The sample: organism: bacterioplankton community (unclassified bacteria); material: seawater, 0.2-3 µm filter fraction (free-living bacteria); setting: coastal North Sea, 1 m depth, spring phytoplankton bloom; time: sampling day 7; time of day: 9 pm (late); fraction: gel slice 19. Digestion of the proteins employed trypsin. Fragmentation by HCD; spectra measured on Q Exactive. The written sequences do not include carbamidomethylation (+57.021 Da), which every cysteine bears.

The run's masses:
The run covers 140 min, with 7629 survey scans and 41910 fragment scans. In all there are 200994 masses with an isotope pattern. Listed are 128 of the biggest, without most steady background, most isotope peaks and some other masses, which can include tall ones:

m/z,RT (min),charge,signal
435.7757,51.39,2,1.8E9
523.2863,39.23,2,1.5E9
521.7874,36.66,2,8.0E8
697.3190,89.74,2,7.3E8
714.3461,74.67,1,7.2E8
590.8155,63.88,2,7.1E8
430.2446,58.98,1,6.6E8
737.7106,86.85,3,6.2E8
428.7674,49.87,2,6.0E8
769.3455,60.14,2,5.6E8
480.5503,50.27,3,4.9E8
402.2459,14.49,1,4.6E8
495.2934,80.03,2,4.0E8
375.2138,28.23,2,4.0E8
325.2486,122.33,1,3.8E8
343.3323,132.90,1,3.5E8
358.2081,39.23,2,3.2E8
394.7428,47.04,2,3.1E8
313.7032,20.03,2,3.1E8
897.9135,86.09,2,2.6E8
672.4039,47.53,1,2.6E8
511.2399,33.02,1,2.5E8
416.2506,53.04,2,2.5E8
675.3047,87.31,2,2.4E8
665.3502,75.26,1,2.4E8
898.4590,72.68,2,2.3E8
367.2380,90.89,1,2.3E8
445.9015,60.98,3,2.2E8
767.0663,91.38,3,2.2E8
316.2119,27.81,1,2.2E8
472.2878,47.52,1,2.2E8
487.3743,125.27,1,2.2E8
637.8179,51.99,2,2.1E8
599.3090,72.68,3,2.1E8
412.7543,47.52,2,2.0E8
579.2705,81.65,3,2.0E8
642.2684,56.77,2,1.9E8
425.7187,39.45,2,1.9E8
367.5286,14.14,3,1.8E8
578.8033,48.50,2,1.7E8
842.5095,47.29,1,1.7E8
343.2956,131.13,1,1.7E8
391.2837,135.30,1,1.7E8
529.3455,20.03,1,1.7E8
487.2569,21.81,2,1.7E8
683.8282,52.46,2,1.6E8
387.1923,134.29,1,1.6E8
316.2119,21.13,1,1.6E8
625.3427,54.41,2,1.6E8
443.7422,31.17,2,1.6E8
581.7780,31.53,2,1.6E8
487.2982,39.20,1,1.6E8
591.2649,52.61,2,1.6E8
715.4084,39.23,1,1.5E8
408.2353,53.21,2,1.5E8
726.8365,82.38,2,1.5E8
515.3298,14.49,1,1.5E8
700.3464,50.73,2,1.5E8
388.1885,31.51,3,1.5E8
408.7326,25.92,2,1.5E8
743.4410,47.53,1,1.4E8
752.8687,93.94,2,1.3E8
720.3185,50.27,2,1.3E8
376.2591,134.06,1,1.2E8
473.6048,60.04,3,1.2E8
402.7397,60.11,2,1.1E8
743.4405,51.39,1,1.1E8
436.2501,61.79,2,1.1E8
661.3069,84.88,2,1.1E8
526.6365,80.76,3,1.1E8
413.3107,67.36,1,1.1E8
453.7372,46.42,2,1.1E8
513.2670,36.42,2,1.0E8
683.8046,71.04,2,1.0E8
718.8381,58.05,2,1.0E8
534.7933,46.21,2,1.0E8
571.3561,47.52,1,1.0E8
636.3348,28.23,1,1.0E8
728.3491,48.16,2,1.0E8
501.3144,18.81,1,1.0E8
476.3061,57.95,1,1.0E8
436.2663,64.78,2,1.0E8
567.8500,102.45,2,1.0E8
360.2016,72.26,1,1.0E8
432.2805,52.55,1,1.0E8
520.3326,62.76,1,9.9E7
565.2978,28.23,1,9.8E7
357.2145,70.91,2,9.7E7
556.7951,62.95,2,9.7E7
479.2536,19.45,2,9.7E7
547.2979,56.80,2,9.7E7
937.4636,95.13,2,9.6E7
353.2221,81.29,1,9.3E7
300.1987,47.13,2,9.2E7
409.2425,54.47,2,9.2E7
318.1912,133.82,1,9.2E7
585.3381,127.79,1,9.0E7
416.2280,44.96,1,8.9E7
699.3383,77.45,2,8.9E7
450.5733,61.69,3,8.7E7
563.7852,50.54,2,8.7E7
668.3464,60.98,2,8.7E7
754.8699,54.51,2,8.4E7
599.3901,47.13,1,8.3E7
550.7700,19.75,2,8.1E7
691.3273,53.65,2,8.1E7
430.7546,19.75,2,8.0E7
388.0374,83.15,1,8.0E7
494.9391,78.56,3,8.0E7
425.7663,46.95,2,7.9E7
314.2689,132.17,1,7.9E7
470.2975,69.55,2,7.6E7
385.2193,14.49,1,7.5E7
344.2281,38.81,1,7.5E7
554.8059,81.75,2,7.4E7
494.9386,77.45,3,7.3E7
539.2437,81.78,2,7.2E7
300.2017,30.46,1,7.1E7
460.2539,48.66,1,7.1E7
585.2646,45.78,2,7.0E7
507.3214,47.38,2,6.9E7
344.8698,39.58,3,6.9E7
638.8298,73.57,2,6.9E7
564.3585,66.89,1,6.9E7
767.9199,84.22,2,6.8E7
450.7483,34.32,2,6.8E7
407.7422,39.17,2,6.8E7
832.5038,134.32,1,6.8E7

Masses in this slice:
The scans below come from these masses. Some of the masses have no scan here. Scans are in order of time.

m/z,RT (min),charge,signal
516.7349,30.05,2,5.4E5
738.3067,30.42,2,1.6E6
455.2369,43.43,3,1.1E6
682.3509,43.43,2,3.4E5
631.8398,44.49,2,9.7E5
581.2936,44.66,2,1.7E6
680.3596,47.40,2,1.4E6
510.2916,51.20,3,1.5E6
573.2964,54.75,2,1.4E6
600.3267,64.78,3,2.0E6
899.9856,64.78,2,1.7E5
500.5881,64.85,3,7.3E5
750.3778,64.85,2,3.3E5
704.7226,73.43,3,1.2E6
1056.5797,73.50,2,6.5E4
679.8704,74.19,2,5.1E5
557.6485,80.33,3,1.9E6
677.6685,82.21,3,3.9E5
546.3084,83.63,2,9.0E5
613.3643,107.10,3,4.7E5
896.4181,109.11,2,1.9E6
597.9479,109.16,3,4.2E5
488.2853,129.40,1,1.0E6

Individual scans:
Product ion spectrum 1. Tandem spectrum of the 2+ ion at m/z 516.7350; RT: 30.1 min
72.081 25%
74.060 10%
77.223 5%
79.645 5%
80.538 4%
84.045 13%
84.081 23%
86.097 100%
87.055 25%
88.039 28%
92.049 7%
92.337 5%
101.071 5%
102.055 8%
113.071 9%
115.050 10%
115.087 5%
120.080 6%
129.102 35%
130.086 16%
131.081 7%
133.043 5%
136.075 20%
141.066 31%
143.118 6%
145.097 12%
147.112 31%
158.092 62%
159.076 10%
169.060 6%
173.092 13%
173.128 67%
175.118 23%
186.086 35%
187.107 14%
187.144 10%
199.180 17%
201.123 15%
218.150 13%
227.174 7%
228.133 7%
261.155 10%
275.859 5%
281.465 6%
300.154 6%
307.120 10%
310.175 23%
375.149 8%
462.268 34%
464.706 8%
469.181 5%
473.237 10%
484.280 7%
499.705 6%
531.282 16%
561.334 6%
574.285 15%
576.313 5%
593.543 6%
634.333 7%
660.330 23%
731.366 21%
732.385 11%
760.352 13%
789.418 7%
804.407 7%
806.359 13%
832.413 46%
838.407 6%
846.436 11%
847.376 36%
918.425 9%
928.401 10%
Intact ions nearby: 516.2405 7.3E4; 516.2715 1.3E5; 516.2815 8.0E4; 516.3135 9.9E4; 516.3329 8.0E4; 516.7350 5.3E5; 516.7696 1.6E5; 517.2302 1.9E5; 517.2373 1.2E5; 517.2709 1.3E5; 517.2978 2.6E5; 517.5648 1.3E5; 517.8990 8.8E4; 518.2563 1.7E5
Peak annotations: 74.060 (imm. T), 84.081 (imm. K-NH3), 87.055 (a1), 88.039 (imm. D), 129.102 (y1-H2O), 130.086 (y1-NH3), 136.075 (imm. Y), 147.112 (y1), 158.092 (a2), 169.060 (b2-NH3), 186.086 (b2), 310.175 (y2), 375.149 (SADT internal), 473.237 (y3), 574.285 (y4), 760.352 (y6), 847.376 (y7)
Best hit: NASADTYYK
Assignment confidence: near certain, 99%
Alternatives: none close

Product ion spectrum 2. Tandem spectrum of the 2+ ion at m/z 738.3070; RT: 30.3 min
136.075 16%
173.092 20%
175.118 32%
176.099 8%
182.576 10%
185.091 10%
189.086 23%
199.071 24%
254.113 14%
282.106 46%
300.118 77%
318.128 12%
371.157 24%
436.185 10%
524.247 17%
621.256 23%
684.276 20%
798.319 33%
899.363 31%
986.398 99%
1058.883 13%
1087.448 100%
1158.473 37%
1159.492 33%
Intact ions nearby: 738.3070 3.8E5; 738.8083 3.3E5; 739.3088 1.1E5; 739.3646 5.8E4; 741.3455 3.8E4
Peak annotations: 136.075 (imm. Y), 173.092 (TA internal), 175.118 (y1), 189.086 (a2), 199.071 (b2-H2O), 300.118 (b3-H2O), 318.128 (b3), 371.157 (b4-H2O), 436.185 (y3-NH3), 524.247 (y4), 621.256 (y11-H2O^2), 684.276 (y5), 798.319 (y6), 899.363 (y7), 986.398 (y8), 1087.448 (y9), 1158.473 (y10)
Best hit: DTTATSTNCAYDR
Assignment confidence: near certain, 99%
Alternatives: none close

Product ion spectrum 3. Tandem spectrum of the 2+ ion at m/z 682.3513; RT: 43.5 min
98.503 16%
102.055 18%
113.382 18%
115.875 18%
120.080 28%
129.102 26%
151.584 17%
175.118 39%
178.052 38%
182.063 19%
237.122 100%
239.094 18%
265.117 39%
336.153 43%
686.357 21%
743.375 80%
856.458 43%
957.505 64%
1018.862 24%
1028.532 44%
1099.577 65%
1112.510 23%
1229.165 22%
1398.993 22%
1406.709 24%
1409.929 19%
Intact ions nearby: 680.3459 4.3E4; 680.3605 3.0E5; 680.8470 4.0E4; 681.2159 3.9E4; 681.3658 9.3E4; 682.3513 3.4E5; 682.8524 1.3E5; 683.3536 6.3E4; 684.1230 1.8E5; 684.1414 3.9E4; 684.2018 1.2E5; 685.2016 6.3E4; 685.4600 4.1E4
Peak annotations: 175.118 (y1), 237.122 (a2), 265.117 (b2), 336.153 (b3), 686.357 (y6), 743.375 (y7), 856.458 (y8), 957.505 (y9), 1099.577 (y11)
Best hit: TYAATIGHSVSTR
Assignment confidence: near certain, 99%
Alternatives: none close

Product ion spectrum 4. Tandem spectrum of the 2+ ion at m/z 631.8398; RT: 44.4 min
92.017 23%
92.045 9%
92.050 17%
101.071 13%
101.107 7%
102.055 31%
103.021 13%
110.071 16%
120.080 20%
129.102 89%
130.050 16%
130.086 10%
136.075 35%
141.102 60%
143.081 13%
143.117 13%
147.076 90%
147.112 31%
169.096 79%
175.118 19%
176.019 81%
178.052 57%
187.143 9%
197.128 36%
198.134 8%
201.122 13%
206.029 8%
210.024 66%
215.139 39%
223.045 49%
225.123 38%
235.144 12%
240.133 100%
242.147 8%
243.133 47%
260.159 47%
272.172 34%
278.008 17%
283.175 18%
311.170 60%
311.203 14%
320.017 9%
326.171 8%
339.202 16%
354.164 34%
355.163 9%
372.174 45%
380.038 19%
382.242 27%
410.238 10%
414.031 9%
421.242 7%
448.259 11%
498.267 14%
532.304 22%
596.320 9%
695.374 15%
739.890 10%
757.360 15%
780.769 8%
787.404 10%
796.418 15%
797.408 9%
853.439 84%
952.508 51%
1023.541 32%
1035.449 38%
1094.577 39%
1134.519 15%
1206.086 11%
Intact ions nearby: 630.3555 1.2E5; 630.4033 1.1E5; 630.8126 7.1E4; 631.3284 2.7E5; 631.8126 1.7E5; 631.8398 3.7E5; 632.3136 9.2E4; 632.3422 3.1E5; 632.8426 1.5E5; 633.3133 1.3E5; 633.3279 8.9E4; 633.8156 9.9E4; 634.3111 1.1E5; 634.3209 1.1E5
Peak annotations: 101.071 (imm. Q), 101.107 (imm. K), 129.102 (y1-H2O), 130.086 (y1-NH3), 136.075 (imm. Y), 141.102 (a2), 147.112 (y1), 169.096 (b2), 240.133 (b3), 242.147 (AAV internal), 283.175 (a4), 311.170 (b4), 339.202 (PAAV internal), 382.242 (a5), 410.238 (b5), 532.304 (y5), 596.320 (y12^2), 695.374 (y6), 796.418 (y7), 853.439 (y8), 952.508 (y9), 1023.541 (y10), 1094.577 (y11)
Best hit: APAAVGTYSQAVK
Assignment confidence: near certain, 99%
Alternatives: none close

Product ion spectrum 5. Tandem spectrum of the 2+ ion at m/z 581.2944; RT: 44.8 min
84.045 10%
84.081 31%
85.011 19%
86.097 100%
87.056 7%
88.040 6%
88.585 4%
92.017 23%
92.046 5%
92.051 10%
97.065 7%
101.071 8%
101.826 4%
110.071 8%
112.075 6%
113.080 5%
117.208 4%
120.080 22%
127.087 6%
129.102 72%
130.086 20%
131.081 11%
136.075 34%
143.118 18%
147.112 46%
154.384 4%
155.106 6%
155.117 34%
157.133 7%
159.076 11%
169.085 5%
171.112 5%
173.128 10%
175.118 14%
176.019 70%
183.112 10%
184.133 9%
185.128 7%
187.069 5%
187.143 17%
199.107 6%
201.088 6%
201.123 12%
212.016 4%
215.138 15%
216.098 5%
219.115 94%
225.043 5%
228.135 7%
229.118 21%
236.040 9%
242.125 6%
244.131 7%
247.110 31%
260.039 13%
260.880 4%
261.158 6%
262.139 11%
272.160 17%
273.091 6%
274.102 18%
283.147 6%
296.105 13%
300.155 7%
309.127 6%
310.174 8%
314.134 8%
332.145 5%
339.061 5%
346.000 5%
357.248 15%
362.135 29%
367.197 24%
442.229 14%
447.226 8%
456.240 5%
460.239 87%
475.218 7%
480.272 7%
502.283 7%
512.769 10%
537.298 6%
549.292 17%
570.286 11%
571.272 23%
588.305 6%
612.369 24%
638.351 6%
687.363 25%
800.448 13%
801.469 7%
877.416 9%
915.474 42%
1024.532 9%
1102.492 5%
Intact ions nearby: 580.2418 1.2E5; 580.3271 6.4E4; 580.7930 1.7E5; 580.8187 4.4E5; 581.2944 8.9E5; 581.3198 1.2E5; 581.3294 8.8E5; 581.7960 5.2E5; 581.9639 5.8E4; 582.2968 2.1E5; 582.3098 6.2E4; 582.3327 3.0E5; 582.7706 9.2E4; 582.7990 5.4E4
Peak annotations: 84.045 (imm. Q-NH3), 84.081 (imm. K-NH3), 86.097 (imm. L/I), 88.040 (imm. D), 101.071 (imm. Q), 129.102 (y1-H2O), 130.086 (y1-NH3), 147.112 (y1), 183.112 (b2-CH4SO), 219.115 (a2), 244.131 (y2-H2O), 247.110 (b2), 262.139 (y2), 314.134 (PTD internal), 362.135 (b3), 442.229 (y4-H2O), 447.226 (a4), 456.240 (DIVQ internal), 460.239 (y4), 475.218 (b4), 549.292 (precursor-CH4SO^2), 570.286 (y5-H2O), 571.272 (y5-NH3), 638.351 (b6-CH4SO), 687.363 (y6), 800.448 (y7), 915.474 (y8)
Best hit: M(ox)VDIVQPTDK
Assignment confidence: near certain, 99%
Alternatives: none close

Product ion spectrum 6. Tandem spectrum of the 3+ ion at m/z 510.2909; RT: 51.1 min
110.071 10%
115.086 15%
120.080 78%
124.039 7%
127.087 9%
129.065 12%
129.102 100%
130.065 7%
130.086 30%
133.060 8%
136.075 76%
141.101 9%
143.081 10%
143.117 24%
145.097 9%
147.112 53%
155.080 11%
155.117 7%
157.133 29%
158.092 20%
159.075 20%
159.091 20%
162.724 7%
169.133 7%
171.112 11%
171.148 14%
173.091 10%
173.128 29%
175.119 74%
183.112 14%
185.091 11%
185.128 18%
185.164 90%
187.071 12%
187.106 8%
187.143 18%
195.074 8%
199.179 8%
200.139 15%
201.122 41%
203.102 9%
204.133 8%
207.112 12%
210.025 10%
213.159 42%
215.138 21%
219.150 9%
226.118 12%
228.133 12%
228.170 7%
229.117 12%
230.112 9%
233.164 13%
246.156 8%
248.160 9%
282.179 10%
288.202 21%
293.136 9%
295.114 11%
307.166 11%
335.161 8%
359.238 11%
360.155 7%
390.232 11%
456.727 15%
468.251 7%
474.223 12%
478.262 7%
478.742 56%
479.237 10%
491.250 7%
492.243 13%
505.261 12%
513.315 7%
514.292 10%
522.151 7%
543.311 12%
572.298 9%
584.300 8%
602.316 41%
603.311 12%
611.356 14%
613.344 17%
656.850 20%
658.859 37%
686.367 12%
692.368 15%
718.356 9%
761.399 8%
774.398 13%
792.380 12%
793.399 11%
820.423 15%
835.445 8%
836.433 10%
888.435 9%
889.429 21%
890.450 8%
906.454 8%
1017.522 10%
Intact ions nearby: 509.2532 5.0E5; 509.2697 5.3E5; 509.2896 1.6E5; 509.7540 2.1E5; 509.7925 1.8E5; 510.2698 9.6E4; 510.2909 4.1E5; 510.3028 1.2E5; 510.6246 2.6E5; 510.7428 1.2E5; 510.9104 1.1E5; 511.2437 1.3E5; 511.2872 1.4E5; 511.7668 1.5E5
Peak annotations: 129.102 (y1-H2O), 130.086 (y1-NH3), 147.112 (y1), 185.164 (a2), 187.106 (y4-NH3^2), 213.159 (b2), 228.170 (y2-H2O), 390.232 (y4), 505.261 (y5), 584.300 (y6-H2O), 602.316 (y6), 658.859 (y13^2), 774.398 (y8), 889.429 (y9), 1017.522 (y10)
Best hit: IVVSIKDTAPN(deam)GSVK
Assignment confidence: near certain, 98%
Alternatives: none close

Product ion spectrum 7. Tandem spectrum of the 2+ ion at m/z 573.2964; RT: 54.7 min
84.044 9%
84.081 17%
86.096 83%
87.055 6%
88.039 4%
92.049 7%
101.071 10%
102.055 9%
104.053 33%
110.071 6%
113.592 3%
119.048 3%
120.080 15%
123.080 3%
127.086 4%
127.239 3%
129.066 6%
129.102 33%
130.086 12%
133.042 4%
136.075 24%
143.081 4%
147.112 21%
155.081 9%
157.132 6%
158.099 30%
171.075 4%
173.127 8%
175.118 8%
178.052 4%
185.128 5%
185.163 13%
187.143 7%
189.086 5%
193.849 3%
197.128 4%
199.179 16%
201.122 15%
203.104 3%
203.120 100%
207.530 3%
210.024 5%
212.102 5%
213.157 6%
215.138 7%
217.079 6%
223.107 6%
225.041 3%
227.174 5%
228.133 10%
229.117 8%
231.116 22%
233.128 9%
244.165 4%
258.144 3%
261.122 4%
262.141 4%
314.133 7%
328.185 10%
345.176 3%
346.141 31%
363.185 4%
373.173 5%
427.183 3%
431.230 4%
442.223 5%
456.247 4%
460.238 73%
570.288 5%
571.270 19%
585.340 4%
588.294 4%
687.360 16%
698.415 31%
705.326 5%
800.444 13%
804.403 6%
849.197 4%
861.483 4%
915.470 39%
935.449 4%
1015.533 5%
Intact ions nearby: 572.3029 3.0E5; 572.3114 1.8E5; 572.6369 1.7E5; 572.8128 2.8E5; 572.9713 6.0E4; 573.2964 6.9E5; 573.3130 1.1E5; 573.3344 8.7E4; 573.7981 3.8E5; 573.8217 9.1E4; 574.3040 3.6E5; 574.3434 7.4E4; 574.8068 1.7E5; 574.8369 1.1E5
Compared with scan 5, the neutral mass is about 16.00 Da lighter. Recurring here: that scan's y1, y2, y4, y6, y7 and y8. Shifted by that mass: that scan's b2 to 231.116, b3 to 346.141.
Peak annotations: 84.044 (imm. Q-NH3), 84.081 (imm. K-NH3), 86.096 (imm. L/I), 88.039 (imm. D), 101.071 (imm. Q), 104.053 (imm. M), 129.102 (y1-H2O), 130.086 (y1-NH3), 147.112 (y1), 185.163 (IV-CO internal), 189.086 (TD-CO internal), 201.122 (DI-CO internal), 203.120 (a2), 213.157 (IV internal), 217.079 (TD internal), 228.133 (VQ internal), 229.117 (DI internal), 231.116 (b2), 262.141 (y2), 314.133 (PTD internal), 328.185 (VDI internal), 345.176 (y3-H2O), 346.141 (b3), 363.185 (y3), 442.223 (y4-H2O), 460.238 (y4), 570.288 (y5-H2O), 571.270 (y5-NH3), 588.294 (y5), 687.360 (y6), 800.444 (y7), 915.470 (y8)
Best hit: MVDIVQPTDK
Assignment confidence: near certain, 99%
Alternatives: none close

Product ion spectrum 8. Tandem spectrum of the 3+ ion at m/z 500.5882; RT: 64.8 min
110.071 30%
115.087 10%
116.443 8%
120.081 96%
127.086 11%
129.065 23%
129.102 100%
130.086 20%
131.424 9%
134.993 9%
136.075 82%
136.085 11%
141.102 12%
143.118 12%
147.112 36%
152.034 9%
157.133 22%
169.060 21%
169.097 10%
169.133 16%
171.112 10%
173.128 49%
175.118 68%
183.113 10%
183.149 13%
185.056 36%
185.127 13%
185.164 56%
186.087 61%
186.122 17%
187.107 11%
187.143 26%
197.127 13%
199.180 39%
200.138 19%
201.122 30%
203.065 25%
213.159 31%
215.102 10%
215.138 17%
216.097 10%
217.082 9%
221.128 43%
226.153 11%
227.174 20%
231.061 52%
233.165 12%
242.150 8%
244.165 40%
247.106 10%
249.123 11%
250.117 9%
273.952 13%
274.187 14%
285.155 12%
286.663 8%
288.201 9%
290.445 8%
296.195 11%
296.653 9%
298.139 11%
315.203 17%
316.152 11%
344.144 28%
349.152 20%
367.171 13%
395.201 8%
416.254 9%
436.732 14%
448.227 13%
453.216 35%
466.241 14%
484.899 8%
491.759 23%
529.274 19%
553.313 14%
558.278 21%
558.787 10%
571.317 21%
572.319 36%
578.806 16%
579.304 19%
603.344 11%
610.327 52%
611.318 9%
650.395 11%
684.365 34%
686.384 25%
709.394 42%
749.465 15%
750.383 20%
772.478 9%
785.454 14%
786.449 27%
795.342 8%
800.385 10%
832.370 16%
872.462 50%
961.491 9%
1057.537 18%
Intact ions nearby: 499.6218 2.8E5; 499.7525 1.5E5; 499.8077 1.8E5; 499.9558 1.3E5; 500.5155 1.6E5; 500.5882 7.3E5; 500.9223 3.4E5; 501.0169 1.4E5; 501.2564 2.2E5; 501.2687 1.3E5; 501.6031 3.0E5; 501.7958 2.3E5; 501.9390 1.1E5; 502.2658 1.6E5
Peak annotations: 110.071 (imm. H), 129.102 (y1-H2O), 130.086 (y1-NH3), 136.075 (imm. Y), 147.112 (y1), 203.065 (a2), 226.153 (y2-H2O), 231.061 (b2), 244.165 (y2), 285.155 (VGQ internal), 315.203 (y3), 316.152 (a3), 344.144 (b3), 349.152 (GQY internal), 367.171 (GHTA internal), 395.201 (VGHT internal), 416.254 (y4), 436.732 (y8^2), 491.759 (y9-H2O^2), 529.274 (y10^2), 553.313 (y5), 578.806 (y11^2), 579.304 (y11^2+i), 610.327 (y6), 709.394 (y7), 872.462 (y8), 1057.537 (y10)
Best hit: DDLVGQYVGHTAPK
Assignment confidence: near certain, 99%
Alternatives: none close

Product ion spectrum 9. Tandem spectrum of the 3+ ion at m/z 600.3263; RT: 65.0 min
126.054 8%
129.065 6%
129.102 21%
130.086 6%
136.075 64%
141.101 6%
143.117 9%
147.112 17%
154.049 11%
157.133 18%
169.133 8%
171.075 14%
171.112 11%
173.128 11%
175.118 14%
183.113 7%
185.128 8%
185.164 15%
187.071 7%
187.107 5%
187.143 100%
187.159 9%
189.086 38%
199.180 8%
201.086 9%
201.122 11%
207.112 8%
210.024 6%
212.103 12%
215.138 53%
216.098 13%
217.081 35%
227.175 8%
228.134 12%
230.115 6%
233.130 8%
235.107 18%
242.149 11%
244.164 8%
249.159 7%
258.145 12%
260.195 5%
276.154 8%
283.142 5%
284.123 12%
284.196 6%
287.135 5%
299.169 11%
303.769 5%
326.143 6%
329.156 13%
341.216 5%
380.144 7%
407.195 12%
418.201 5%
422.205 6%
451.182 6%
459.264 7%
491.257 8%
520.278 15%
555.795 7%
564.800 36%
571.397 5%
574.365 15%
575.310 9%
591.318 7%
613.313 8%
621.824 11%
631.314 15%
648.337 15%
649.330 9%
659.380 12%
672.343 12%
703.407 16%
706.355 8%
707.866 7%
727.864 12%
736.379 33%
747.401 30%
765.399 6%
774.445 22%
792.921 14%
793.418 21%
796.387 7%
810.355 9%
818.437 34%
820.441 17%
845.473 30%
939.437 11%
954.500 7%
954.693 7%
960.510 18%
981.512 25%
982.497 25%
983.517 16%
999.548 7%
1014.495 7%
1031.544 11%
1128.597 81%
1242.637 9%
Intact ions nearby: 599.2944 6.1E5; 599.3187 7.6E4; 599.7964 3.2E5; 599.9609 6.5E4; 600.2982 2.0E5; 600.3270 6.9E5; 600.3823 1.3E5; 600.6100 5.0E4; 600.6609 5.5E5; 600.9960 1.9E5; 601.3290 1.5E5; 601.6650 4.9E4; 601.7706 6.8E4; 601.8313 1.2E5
Peak annotations: 129.102 (y1-H2O), 130.086 (y1-NH3), 147.112 (y1), 187.143 (a2), 212.103 (GAT-H2O internal), 215.138 (b2), 230.115 (GAT internal), 242.149 (IGA internal), 284.123 (PAD internal), 284.196 (LIG internal), 287.135 (ATN internal), 491.257 (y15^3), 555.795 (y11-H2O^2), 564.800 (y11^2), 574.365 (y5), 613.313 (y12-NH3^2), 621.824 (y12^2), 672.343 (y13^2), 703.407 (y6), 707.866 (y14^2), 727.864 (y15-NH3^2), 736.379 (y15^2), 774.445 (y7), 792.921 (y16^2), 793.418 (y16^2+i), 845.473 (y8), 960.510 (y9), 1031.544 (y10), 1128.597 (y11), 1242.637 (y12)
Best hit: TLIGATNPADAAEGTIRK
Assignment confidence: near certain, 99%
Alternatives: none close

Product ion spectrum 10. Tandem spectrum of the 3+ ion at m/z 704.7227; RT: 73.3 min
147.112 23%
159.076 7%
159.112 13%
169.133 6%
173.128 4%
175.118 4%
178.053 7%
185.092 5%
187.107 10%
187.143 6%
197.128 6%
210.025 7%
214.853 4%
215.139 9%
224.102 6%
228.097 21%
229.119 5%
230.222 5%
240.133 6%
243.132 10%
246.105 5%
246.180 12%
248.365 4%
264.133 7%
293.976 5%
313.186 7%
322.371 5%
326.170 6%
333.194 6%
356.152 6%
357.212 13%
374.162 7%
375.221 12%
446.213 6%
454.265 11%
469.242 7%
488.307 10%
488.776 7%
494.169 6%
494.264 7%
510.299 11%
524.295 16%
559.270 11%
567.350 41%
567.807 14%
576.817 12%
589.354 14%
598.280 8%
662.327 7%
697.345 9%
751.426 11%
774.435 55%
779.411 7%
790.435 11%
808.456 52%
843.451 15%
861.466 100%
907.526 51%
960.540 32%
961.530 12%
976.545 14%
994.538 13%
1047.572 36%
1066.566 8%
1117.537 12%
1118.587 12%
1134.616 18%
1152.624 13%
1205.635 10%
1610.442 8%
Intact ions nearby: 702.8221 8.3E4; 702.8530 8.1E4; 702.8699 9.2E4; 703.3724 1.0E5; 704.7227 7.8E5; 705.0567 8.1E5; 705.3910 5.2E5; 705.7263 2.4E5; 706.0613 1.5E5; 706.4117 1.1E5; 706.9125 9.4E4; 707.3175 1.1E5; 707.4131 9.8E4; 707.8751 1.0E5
Peak annotations: 147.112 (y1), 159.076 (SA internal), 159.112 (VS-CO internal), 169.133 (PV-CO internal), 185.092 (PS internal), 187.107 (VS internal), 187.143 (TI-CO internal), 197.128 (PV internal), 215.139 (TI internal), 229.119 (VE internal), 243.132 (EL internal), 246.180 (y2), 326.170 (PVE internal), 357.212 (y3-H2O), 375.221 (y3), 454.265 (b4), 488.307 (y4), 488.776 (b10-H2O^2), 524.295 (y10^2), 567.350 (b5), 567.807 (b12-H2O^2), 576.817 (b12^2), 589.354 (y5), 751.426 (b7), 774.435 (y7), 790.435 (b8-H2O), 808.456 (b8), 843.451 (y8-H2O), 861.466 (y8), 907.526 (b9), 960.540 (y9), 976.545 (b10-H2O), 1047.572 (y10), 1118.587 (y11), 1134.616 (b12-H2O), 1152.624 (b12), 1205.635 (y12)
Best hit: KPVELPSGVSASVSGQTIEVK
Assignment confidence: near certain, 99%
Alternatives: none close

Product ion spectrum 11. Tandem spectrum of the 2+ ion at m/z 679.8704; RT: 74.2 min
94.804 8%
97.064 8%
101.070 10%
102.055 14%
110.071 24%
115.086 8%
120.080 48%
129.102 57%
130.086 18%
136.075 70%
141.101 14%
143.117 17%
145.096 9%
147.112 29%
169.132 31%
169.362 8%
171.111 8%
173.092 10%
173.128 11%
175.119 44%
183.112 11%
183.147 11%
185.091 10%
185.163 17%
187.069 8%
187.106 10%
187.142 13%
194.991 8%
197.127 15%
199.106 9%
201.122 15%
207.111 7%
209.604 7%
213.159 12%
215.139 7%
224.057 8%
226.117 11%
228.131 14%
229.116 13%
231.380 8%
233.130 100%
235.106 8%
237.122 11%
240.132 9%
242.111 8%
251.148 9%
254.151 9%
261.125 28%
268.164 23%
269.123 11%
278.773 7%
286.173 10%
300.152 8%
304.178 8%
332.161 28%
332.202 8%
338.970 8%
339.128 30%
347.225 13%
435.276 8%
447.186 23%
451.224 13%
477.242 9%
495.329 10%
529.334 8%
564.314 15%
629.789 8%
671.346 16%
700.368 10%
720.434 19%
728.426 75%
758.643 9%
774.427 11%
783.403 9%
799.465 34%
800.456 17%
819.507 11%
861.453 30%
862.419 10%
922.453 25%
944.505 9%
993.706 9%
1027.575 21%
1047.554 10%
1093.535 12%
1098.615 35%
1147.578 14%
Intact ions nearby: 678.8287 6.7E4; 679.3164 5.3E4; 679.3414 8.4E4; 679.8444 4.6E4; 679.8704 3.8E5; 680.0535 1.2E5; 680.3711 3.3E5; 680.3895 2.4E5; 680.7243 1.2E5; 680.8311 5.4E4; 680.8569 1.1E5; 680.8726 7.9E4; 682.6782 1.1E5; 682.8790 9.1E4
Peak annotations: 129.102 (y1-H2O), 130.086 (y1-NH3), 147.112 (y1), 197.127 (b2-CH4SO), 226.117 (APG internal), 233.130 (a2), 261.125 (b2), 268.164 (b3-CH4SO), 269.123 (PGN internal), 300.152 (IAD internal), 332.161 (b3), 347.225 (y3), 447.186 (b4), 671.346 (precursor-NH3^2), 728.426 (y7), 799.465 (y8), 1027.575 (y10), 1098.615 (y11)
Best hit: M(ox)IADIAPGNISIK
Assignment confidence: near certain, 99%
Alternatives: none close

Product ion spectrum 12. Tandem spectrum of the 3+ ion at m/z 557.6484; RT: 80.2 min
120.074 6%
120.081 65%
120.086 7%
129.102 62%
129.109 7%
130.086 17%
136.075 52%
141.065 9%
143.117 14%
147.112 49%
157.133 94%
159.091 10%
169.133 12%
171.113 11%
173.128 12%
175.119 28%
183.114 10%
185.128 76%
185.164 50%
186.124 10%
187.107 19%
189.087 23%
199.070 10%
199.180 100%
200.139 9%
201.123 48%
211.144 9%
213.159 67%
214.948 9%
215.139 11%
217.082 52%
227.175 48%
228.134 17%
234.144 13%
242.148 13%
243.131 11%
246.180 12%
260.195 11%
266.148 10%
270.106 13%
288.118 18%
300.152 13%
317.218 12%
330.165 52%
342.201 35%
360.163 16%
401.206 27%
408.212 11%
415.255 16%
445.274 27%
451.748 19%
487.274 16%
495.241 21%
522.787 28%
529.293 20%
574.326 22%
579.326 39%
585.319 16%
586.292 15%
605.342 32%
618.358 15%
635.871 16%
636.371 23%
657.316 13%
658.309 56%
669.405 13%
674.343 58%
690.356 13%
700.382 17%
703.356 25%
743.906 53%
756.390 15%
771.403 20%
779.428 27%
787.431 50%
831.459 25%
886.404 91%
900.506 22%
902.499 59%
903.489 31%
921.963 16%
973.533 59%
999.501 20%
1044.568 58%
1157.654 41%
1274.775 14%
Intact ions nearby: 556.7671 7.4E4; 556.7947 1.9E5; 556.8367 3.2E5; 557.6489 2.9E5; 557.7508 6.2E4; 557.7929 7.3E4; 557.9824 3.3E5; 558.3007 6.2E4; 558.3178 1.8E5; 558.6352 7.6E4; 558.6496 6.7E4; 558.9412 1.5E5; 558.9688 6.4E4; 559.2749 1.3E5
Peak annotations: none made
Best hit: not identified

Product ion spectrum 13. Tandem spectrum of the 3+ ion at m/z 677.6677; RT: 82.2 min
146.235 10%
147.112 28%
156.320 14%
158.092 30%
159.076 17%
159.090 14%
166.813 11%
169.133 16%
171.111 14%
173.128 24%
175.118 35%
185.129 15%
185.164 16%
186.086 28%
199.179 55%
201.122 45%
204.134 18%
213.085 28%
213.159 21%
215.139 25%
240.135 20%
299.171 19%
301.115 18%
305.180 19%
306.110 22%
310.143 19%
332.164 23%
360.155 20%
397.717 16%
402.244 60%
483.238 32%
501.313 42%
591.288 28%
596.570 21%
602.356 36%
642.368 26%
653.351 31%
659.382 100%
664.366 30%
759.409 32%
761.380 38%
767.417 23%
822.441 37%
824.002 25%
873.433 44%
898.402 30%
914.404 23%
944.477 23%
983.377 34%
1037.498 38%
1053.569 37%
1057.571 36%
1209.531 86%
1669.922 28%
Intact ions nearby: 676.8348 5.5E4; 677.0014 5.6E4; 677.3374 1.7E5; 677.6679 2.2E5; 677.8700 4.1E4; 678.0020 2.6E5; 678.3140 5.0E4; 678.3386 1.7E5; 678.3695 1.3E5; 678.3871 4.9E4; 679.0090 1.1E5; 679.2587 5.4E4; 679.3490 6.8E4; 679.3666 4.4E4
Peak annotations: 158.092 (y1-NH3), 175.118 (y1), 199.179 (a2), 402.244 (y3), 501.313 (y4), 602.356 (y5), 659.382 (y6), 759.409 (b6), 822.441 (y7), 1037.498 (b8), 1209.531 (b10)
Best hit: LINRFDYDGDYGTVLNR
Assignment confidence: near certain, 99%
Alternatives: none close

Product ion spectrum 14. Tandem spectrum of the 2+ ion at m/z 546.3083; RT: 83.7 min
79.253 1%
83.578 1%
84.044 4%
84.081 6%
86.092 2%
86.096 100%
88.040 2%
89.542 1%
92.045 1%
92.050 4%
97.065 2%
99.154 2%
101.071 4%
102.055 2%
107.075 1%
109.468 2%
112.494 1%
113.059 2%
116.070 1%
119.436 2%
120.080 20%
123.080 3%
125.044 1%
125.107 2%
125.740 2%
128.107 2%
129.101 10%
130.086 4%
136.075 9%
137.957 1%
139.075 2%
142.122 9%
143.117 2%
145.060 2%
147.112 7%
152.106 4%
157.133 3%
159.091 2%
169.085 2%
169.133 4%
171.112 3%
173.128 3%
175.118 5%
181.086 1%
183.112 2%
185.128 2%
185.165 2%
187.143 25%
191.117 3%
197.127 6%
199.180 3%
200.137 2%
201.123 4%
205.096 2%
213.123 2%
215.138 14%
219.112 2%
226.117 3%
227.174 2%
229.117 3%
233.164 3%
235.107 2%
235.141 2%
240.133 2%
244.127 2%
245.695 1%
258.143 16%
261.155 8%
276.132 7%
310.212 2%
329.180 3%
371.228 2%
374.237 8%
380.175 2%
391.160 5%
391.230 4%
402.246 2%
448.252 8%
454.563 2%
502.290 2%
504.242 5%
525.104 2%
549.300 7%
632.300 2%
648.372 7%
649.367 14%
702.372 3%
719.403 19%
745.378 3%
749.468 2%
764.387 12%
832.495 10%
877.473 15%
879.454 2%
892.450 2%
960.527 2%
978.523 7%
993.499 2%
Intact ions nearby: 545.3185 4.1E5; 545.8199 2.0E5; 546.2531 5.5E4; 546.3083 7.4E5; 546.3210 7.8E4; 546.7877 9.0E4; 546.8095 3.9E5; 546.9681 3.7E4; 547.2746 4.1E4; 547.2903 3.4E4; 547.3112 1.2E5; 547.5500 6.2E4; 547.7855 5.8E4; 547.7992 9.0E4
Peak annotations: 84.044 (imm. Q-NH3), 84.081 (imm. K-NH3), 86.096 (imm. L/I), 88.040 (imm. D), 101.071 (imm. Q), 120.080 (imm. F), 129.101 (y1-H2O), 130.086 (y1-NH3), 147.112 (y1), 187.143 (a2), 197.127 (b2-H2O), 201.123 (LD-CO internal), 215.138 (b2), 229.117 (LD internal), 244.127 (y2-NH3), 261.155 (y2), 276.132 (FQ internal), 310.212 (b3-H2O), 374.237 (y3), 391.160 (DFQ internal), 502.290 (y4), 504.242 (LDFQ internal), 649.367 (y5), 764.387 (y6), 877.473 (y7), 978.523 (y8)
Best hit: LTLDFQLNK
Assignment confidence: near certain, 99%
Alternatives: none close

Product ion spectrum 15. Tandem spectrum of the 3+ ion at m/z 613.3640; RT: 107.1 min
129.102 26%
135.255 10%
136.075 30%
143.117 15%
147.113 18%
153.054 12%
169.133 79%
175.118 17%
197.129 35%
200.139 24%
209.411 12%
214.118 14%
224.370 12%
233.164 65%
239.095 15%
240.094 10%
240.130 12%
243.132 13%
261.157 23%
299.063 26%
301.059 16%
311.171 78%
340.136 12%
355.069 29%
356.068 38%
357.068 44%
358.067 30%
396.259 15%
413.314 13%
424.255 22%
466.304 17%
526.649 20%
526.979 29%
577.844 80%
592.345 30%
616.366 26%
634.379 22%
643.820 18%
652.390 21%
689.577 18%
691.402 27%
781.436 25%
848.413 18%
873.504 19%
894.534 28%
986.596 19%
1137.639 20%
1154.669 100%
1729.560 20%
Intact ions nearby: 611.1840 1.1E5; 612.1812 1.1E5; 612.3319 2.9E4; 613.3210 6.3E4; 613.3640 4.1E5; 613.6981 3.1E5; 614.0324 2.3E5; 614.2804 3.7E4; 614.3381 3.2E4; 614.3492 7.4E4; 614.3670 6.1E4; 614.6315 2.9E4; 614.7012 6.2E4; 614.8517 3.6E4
Peak annotations: 129.102 (y1-H2O), 147.113 (y1), 233.164 (a2), 261.157 (b2), 311.171 (PVN internal), 424.255 (PVNL internal), 526.649 (y14^3), 526.979 (y14^3+i), 577.844 (y10^2), 592.345 (PVNLPA internal), 616.366 (y5), 634.379 (y11^2), 691.402 (y12^2), 873.504 (y7), 986.596 (y8), 1137.639 (y10-NH3), 1154.669 (y10)
Best hit: IFPVNLPALQ(deam)KIEINK
Assignment confidence: very likely, 95%
Alternatives: none close

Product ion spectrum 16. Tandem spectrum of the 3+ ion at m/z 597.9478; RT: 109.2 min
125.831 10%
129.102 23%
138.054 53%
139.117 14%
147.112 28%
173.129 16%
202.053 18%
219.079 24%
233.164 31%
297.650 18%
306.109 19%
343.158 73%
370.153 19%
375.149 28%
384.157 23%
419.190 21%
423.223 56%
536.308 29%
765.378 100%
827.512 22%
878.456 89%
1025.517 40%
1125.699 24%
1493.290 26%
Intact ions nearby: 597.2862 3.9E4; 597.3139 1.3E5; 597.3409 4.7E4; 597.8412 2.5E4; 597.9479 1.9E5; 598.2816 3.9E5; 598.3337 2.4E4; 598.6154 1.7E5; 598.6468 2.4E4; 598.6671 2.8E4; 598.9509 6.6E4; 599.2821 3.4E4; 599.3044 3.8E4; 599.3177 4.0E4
Peak annotations: 129.102 (y1-H2O), 147.112 (y1), 219.079 (b2), 306.109 (b3), 343.158 (IND internal), 419.190 (b4), 423.223 (y3), 536.308 (y4), 765.378 (y6), 878.456 (y7), 1025.517 (y8)
Best hit: AM(ox)SIM(ox)NSFINDIFEK
Assignment confidence: near certain, 99%
Alternatives: none close

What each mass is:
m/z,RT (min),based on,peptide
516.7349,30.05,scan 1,NASADTYYK
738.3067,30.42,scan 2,DTTATSTNCAYDR
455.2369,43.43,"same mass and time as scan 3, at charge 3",TYAATIGHSVSTR
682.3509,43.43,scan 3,TYAATIGHSVSTR
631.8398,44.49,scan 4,APAAVGTYSQAVK
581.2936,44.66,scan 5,M(ox)VDIVQPTDK
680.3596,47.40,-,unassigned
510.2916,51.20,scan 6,IVVSIKDTAPN(deam)GSVK
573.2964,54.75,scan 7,MVDIVQPTDK
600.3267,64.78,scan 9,TLIGATNPADAAEGTIRK
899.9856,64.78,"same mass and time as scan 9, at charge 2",TLIGATNPADAAEGTIRK
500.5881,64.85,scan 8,DDLVGQYVGHTAPK
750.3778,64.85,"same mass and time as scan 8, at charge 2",DDLVGQYVGHTAPK
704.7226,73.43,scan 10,KPVELPSGVSASVSGQTIEVK
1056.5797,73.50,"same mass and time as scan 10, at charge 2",KPVELPSGVSASVSGQTIEVK
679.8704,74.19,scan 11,M(ox)IADIAPGNISIK
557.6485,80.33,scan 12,unassigned
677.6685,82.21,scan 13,LINRFDYDGDYGTVLNR
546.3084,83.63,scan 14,LTLDFQLNK
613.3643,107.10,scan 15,IFPVNLPALQ(deam)KIEINK
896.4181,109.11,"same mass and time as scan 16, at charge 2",AM(ox)SIM(ox)NSFINDIFEK
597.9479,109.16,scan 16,AM(ox)SIM(ox)NSFINDIFEK
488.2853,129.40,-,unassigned